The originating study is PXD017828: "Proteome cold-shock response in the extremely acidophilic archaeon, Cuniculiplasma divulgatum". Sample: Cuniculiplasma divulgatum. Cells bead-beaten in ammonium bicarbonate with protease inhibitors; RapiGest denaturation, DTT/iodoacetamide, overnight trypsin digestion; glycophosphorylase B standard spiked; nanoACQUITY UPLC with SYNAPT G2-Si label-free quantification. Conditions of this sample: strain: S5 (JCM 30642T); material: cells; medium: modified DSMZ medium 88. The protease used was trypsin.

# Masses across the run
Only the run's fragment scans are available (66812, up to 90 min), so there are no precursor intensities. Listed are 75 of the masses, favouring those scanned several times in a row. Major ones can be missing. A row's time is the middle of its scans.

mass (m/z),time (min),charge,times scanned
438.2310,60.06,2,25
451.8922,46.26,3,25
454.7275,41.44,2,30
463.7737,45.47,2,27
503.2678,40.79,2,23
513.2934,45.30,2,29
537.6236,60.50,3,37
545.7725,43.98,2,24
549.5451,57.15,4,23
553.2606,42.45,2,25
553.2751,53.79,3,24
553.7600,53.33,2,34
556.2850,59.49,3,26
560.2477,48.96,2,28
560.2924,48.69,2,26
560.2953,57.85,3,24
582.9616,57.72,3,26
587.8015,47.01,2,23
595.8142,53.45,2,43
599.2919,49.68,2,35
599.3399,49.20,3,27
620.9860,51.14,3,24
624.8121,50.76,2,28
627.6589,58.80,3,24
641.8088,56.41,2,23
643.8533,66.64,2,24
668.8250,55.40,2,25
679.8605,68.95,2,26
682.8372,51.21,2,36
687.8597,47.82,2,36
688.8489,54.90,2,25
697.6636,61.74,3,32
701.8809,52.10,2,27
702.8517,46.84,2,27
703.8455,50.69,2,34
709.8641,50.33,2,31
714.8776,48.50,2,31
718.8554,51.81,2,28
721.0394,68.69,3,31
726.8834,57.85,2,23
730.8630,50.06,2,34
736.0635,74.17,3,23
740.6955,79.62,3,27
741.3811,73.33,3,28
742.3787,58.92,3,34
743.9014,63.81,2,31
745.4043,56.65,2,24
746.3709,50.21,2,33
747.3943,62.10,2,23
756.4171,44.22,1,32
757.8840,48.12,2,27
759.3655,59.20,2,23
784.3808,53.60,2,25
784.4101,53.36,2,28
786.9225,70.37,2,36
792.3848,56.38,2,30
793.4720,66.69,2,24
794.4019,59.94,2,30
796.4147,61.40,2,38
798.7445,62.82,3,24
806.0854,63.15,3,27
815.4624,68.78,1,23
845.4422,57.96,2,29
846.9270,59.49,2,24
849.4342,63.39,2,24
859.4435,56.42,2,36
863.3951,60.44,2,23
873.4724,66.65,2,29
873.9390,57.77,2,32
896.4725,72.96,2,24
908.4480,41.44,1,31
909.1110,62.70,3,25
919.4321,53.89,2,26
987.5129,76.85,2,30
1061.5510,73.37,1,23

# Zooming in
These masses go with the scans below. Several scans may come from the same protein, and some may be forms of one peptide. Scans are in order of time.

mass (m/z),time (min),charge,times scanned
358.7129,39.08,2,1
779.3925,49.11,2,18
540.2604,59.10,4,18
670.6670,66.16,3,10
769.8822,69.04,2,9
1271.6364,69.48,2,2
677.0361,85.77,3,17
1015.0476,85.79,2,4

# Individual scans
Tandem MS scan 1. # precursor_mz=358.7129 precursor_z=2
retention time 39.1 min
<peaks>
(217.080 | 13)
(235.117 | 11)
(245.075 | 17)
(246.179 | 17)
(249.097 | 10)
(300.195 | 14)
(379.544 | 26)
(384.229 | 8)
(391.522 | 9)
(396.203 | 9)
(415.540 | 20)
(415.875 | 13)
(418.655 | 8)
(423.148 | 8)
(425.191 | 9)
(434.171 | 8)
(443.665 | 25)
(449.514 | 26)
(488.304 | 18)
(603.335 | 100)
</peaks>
Labelled peaks: 603.335 y6+
First choice: LGIETAL
Assignment confidence: 0.30
Close rivals: another sequence or form, 0.70

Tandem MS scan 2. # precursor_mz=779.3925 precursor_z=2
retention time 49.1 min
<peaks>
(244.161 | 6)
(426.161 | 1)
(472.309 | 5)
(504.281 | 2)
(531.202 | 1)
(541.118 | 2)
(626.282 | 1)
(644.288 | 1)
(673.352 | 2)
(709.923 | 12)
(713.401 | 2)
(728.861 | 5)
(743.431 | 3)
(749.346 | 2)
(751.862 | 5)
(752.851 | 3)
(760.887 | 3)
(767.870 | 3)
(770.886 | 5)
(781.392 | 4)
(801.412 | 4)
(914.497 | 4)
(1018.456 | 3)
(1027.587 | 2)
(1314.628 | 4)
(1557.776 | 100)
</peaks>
Labelled peaks: 244.161 y2+, 426.161 b4-H2O+, 531.202 b5+, 626.282 b6-H2O+, 644.288 b6+, 673.352 y6+, 770.886 precursor-NH3++, 801.412 y7+, 914.497 y8+, 1027.587 y9+, 1314.628 b12+, 1557.776 precursor+
First choice: EANESLIQSNDIPK
Assignment confidence: 0.90

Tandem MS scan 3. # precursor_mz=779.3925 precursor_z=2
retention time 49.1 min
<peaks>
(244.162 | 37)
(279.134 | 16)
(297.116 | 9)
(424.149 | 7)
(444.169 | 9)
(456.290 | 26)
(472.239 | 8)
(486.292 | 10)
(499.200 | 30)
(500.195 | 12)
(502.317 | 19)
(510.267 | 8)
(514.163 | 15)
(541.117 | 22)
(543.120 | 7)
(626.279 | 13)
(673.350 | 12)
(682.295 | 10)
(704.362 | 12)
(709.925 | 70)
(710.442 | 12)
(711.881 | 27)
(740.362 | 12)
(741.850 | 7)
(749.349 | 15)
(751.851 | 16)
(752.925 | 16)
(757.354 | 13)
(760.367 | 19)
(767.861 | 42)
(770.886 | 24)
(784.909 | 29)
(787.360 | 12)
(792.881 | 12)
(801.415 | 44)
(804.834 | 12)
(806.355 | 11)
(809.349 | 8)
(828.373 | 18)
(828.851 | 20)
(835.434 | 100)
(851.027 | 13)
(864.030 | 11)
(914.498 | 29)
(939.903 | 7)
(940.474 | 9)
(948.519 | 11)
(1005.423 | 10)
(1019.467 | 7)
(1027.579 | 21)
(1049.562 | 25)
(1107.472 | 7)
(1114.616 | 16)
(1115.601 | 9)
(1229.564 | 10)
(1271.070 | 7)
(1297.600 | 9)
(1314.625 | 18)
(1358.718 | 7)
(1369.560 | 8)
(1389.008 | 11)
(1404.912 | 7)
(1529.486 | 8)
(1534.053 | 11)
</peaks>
Same precursor as scan 2 and at about the same time. Shared peaks include that scan's b12+, y2+, y6+, y7+, y8+ and y9+.
Labelled peaks: 244.162 y2+, 297.116 b3-H2O+, 444.169 b4+, 626.279 b6-H2O+, 673.350 y6+, 770.886 precursor-NH3++, 801.415 y7+, 914.498 y8+, 1027.579 y9+, 1114.616 y10+, 1297.600 b12-NH3+, 1314.625 b12+
First choice: EANESLIQSNDIPK
Assignment confidence: 0.90

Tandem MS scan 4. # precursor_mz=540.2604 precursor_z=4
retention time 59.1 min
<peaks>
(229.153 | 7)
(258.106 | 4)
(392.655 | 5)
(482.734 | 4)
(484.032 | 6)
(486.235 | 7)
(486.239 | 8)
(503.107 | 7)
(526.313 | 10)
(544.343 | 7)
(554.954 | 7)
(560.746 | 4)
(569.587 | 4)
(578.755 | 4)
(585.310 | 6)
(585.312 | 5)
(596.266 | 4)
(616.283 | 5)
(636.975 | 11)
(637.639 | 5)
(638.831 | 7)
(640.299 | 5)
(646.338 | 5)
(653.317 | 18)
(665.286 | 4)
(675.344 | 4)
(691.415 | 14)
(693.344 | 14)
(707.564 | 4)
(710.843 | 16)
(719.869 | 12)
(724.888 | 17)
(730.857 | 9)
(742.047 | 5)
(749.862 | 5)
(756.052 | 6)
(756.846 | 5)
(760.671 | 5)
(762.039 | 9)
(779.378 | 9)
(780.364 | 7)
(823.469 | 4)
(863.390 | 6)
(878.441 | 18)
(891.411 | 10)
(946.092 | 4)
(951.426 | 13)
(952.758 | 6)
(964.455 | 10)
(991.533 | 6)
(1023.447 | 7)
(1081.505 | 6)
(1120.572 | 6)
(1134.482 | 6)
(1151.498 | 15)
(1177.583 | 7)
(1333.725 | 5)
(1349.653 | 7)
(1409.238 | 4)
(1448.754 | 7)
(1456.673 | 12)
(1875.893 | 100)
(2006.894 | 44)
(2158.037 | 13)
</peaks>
Labelled peaks: 482.734 y8++, 486.239 y4+, 585.310 y5+, 653.317 y17+++, 863.390 y7+, 964.455 y8+, 1081.505 b10+, 2158.037 precursor+
First choice: SISEHLEVGEITDYVSSHR
Assignment confidence: 0.90

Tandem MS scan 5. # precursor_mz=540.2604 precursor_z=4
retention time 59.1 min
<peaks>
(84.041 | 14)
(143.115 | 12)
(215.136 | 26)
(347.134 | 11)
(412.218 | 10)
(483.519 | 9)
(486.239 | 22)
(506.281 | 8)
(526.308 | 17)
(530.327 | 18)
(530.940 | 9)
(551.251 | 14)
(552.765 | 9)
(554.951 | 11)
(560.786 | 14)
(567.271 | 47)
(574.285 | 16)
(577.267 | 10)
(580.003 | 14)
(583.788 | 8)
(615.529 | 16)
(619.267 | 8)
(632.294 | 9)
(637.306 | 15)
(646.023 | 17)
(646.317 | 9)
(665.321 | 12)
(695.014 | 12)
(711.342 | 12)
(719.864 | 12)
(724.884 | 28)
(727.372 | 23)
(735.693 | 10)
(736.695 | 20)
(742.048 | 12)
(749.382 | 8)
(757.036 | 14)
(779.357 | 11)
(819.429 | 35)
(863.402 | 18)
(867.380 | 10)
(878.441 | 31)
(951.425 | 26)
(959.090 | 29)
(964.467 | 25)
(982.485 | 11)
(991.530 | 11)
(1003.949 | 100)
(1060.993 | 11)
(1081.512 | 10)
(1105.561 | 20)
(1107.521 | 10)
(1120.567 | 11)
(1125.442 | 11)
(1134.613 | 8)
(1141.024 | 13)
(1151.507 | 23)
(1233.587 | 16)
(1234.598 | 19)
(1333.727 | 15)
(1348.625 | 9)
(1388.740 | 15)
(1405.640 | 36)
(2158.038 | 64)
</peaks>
Same precursor as scan 4 and at about the same time. The peaks in common include that scan's b10+, y4+, y7+ and y8+.
Labelled peaks: 486.239 y4+, 632.294 y11++, 863.402 y7+, 964.467 y8+, 1081.512 b10+, 2158.038 precursor+
First choice: SISEHLEVGEITDYVSSHR
Assignment confidence: 0.90

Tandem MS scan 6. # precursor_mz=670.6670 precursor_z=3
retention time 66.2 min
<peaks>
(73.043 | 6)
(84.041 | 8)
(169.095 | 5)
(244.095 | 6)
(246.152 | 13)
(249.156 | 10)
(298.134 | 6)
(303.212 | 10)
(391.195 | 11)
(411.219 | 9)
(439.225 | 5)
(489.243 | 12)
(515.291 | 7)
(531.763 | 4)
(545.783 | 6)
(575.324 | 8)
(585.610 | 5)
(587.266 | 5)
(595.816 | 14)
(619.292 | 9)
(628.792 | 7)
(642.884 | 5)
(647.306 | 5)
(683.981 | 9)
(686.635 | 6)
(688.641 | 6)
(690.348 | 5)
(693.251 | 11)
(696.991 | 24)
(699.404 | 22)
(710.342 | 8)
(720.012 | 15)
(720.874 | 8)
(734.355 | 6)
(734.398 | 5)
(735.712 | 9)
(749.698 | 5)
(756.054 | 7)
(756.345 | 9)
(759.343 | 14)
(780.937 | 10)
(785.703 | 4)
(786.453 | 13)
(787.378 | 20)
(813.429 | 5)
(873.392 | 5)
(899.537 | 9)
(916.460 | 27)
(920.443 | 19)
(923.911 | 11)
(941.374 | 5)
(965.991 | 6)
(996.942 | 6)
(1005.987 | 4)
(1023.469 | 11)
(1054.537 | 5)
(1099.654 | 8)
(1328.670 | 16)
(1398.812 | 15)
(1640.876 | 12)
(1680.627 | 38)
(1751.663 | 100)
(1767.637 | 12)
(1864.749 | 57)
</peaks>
Labelled peaks: 246.152 y2+, 489.243 b9++, 545.783 b10++, 575.324 y5+, 734.398 b7+, 920.443 y8+
First choice: NALHNALNELESETIDAR
Assignment confidence: 0.50
Close rivals: another sequence or form, 0.50

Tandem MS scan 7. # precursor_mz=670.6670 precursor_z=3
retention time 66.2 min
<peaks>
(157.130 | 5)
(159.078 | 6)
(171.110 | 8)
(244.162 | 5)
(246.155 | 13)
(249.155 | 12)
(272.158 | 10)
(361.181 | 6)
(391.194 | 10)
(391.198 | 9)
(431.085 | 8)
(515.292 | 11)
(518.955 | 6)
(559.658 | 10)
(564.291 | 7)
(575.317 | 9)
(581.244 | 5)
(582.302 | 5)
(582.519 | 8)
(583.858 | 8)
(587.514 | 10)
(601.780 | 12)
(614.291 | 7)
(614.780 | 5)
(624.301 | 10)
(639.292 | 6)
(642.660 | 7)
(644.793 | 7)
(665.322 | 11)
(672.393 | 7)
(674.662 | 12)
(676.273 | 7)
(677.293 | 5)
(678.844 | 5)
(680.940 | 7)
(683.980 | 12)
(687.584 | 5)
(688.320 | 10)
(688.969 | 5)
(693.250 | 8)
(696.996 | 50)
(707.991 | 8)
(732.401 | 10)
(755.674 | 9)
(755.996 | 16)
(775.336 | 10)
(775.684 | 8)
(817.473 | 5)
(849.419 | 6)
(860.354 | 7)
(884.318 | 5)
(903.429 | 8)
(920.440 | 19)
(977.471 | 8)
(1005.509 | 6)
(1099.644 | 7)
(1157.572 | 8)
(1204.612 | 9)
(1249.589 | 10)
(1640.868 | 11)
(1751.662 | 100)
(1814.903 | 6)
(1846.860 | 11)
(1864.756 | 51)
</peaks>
Labelled peaks: 246.155 y2+, 361.181 y3+, 575.317 y5+, 920.440 y8+, 977.471 b9+
First choice: NALHNALNELESETIDAR
Assignment confidence: 0.70
Close rivals: another sequence or form, 0.30

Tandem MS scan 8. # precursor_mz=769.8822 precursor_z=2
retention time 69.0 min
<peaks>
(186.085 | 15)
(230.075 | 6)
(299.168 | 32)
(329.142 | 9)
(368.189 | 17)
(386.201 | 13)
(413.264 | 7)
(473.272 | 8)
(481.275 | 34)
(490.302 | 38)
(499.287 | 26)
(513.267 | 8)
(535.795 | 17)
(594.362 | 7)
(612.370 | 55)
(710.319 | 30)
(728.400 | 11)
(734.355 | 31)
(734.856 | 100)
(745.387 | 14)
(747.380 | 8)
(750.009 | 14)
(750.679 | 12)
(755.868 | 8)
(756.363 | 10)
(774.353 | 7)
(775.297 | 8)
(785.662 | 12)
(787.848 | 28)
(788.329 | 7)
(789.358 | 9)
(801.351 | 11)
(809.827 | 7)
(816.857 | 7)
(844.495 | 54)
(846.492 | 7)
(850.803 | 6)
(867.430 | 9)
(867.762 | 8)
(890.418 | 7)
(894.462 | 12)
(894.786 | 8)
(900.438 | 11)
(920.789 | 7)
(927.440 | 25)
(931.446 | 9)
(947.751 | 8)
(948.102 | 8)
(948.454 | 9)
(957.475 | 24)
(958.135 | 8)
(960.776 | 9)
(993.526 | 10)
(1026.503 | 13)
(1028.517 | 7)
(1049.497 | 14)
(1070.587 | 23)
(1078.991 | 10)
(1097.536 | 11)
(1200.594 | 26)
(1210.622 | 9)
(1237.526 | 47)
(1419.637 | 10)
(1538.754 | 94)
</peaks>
Labelled peaks: 230.075 b2+, 329.142 b3+, 513.267 b5+, 900.438 b9-NH3+, 927.440 y8+, 1026.503 y9+, 1028.517 b10-H2O+, 1097.536 y10+, 1210.622 y11+, 1538.754 precursor+
First choice: DNVLAVTFGEFGNR
Assignment confidence: 0.90

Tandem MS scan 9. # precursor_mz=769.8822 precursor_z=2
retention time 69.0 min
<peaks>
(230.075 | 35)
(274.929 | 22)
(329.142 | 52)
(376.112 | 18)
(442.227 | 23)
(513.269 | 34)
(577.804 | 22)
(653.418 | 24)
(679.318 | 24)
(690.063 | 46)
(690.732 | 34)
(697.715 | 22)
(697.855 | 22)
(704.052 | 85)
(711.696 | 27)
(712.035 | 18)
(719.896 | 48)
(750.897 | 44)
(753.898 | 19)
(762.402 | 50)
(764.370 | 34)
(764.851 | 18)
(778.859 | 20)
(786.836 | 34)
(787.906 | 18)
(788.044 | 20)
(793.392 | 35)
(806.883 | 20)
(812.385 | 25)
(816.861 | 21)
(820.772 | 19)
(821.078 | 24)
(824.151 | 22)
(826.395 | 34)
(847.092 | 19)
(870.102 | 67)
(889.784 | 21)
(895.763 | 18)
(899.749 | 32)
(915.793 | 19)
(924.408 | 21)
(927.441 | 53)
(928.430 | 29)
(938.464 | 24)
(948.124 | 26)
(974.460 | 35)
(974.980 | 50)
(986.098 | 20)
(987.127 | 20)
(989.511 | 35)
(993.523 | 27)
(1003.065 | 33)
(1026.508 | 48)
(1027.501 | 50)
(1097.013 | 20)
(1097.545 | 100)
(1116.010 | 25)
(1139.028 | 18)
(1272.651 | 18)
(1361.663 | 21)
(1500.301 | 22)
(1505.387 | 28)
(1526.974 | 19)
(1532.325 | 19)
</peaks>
The same precursor as scan 8 and at about the same time. The peaks in common include that scan's b2+, b3+, b5+, y8+, y9+ and y10+.
Labelled peaks: 230.075 b2+, 329.142 b3+, 442.227 b4+, 513.269 b5+, 679.318 y6+, 826.395 y7+, 927.441 y8+, 1026.508 y9+, 1097.545 y10+
First choice: DNVLAVTFGEFGNR
Assignment confidence: 0.99

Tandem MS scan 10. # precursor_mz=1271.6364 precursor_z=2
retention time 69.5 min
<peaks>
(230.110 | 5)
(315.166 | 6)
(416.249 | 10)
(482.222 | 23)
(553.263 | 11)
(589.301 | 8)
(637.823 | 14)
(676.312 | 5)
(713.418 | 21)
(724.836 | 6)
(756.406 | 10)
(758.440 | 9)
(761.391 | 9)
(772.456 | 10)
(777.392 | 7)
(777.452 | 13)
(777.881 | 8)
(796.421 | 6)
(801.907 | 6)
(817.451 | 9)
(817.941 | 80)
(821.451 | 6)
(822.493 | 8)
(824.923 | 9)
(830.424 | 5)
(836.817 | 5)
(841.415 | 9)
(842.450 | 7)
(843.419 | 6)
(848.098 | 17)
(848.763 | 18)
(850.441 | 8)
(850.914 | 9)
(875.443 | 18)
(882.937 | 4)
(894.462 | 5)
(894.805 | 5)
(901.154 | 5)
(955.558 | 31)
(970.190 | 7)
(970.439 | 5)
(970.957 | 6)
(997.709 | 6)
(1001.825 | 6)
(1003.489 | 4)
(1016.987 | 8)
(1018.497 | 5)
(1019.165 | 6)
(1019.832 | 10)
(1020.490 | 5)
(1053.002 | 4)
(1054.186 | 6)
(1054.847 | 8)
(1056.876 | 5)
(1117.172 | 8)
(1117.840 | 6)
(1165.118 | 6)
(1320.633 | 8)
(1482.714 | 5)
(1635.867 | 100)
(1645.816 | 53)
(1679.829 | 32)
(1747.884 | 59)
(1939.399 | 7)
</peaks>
Labelled peaks: 416.249 y4+, 713.418 y7+, 842.450 y8+, 1482.714 b13+
First choice: IYGNELNYSDTVIAFEPSIPATK
Assignment confidence: 0.60
Close rivals: another sequence or form, 0.40

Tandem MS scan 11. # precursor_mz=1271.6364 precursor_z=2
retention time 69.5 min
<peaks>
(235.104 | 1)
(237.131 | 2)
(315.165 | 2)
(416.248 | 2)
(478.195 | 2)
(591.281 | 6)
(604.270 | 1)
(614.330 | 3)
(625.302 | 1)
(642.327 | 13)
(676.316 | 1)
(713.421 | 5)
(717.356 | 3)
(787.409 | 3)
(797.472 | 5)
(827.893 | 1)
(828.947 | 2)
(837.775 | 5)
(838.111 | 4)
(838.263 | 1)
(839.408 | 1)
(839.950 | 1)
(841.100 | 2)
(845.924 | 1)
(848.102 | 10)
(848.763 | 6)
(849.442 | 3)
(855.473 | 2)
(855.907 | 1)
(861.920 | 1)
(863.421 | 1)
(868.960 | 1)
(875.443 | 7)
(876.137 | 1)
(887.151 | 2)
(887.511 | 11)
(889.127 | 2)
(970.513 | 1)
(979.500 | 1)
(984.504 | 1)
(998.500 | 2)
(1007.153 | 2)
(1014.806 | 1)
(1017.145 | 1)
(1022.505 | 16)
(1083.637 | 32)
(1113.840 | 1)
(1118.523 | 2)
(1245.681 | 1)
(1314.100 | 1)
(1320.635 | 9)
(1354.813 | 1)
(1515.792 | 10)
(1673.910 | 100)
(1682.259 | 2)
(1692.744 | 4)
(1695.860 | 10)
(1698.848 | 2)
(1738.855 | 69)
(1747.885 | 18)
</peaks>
Labelled peaks: 416.248 y4+, 713.421 y7+, 1738.855 y16+
First choice: IYGNELNYSDTVIAFEPSIPATK
Assignment confidence: 0.60
Close rivals: another sequence or form, 0.40

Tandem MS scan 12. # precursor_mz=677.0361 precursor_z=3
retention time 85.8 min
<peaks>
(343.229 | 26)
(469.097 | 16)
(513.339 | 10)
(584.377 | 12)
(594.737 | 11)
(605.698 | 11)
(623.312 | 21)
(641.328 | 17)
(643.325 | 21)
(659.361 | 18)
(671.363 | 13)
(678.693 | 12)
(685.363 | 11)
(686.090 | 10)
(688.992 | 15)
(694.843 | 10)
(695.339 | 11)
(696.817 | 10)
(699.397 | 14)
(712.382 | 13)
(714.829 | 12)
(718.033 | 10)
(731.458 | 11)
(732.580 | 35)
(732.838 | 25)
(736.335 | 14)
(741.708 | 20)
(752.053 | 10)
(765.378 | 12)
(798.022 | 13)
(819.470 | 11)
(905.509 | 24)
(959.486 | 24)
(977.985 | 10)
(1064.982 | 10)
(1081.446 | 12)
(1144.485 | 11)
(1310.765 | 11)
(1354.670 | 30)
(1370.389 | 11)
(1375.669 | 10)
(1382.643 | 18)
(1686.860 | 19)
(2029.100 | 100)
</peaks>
Labelled peaks: 343.229 y3+, 513.339 y5+, 584.377 y6+, 623.312 b6-H2O+, 641.328 b6+, 671.363 precursor-NH3+++, 731.458 y7+, 905.509 y9+, 1686.860 b17+, 2029.100 precursor+
First choice: ENGLQVLVDGVSSFAGLPVK
Assignment confidence: 0.90

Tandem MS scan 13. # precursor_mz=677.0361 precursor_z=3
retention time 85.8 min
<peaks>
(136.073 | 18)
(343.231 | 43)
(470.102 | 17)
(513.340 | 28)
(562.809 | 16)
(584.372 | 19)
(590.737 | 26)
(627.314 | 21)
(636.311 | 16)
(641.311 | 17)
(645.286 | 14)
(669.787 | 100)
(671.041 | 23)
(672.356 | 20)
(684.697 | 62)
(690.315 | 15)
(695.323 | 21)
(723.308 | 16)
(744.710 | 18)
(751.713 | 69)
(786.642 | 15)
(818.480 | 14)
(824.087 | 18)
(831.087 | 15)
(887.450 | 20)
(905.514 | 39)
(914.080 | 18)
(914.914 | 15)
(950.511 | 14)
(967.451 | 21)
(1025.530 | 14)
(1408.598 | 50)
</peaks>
Same precursor as scan 12 and at about the same time. The peaks in common include scan 12's y3+, y5+, y6+ and y9+.
Labelled peaks: 343.231 y3+, 513.340 y5+, 584.372 y6+, 671.041 precursor-H2O+++, 818.480 y8+, 905.514 y9+, 1025.530 b10+
First choice: ENGLQVLVDGVSSFAGLPVK
Assignment confidence: 0.90

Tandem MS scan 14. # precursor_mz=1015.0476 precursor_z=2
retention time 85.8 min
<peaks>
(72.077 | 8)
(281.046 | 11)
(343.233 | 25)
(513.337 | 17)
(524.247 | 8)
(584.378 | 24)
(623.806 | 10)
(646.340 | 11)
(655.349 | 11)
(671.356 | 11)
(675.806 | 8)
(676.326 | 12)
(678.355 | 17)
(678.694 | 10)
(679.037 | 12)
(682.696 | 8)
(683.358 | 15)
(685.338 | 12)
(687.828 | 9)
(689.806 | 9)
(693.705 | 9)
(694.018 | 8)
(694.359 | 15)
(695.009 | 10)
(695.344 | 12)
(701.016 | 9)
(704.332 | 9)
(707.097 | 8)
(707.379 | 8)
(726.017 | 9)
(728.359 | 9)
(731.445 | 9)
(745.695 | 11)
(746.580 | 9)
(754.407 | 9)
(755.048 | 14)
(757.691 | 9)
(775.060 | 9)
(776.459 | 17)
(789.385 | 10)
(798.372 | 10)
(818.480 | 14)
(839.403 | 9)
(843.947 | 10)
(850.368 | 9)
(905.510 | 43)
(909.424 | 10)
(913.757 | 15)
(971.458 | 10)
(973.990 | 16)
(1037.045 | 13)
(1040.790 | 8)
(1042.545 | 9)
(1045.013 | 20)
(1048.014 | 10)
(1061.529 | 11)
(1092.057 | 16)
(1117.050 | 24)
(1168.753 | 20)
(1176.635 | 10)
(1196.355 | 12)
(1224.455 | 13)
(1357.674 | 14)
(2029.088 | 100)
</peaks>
The same neutral mass as scan 12, at another charge and at about the same time. The peaks in common include that scan's y3+, y5+, y6+, y7+ and y9+.
Labelled peaks: 343.233 y3+, 513.337 y5+, 524.247 b5-H2O+, 584.378 y6+, 731.445 y7+, 754.407 b7+, 818.480 y8+, 905.510 y9+, 1176.635 y12+, 2029.088 precursor+
First choice: ENGLQVLVDGVSSFAGLPVK
Assignment confidence: 0.90

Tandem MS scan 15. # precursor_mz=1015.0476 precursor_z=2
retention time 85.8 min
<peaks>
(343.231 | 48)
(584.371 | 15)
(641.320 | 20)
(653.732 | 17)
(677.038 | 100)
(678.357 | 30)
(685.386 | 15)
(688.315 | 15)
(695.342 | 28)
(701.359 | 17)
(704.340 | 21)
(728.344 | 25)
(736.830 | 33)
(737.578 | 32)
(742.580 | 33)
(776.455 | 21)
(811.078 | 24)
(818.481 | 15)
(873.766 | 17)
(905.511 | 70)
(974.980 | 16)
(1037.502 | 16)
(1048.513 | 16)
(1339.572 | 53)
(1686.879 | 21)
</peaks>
The same precursor as scan 14 and at about the same time. Shared peaks include scan 14's y3+, y6+, y8+ and y9+.
Labelled peaks: 343.231 y3+, 584.371 y6+, 641.320 b6+, 818.481 y8+, 905.511 y9+, 1686.879 b17+
First choice: ENGLQVLVDGVSSFAGLPVK
Assignment confidence: 0.90

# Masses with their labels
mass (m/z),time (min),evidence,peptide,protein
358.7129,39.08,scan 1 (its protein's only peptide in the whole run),LGIETAL (only a guess),"VapC toxin (A0A1N5S6S5), if the peptide is right (rests on one peptide)"
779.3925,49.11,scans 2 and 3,EANESLIQSNDIPK,Class V aminotransferase (A0A1N5UGP3)
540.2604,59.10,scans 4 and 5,SISEHLEVGEITDYVSSHR,Class V aminotransferase (A0A1N5UGP3)
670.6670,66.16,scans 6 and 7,NALHNALNELESETIDAR (uncertain),"Class V aminotransferase (A0A1N5UGP3), if the peptide is right"
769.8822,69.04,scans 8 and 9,DNVLAVTFGEFGNR,Class V aminotransferase (A0A1N5UGP3)
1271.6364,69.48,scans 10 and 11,IYGNELNYSDTVIAFEPSIPATK (uncertain),"Class V aminotransferase (A0A1N5UGP3), if the peptide is right"
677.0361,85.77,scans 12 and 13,ENGLQVLVDGVSSFAGLPVK,Class V aminotransferase (A0A1N5UGP3)
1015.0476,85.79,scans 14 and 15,ENGLQVLVDGVSSFAGLPVK,Class V aminotransferase (A0A1N5UGP3)

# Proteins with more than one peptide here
- Scans 2, 3, 4, 5, 8, 9, 12, 13, 14 and 15: 4 peptides of Class V aminotransferase (CSP5_0959, A0A1N5UGP3). These scans cover residues 72-85, 103-121, 151-170 and 201-214 of its 356 residues. Scans 6, 7, 10 and 11 may belong here too.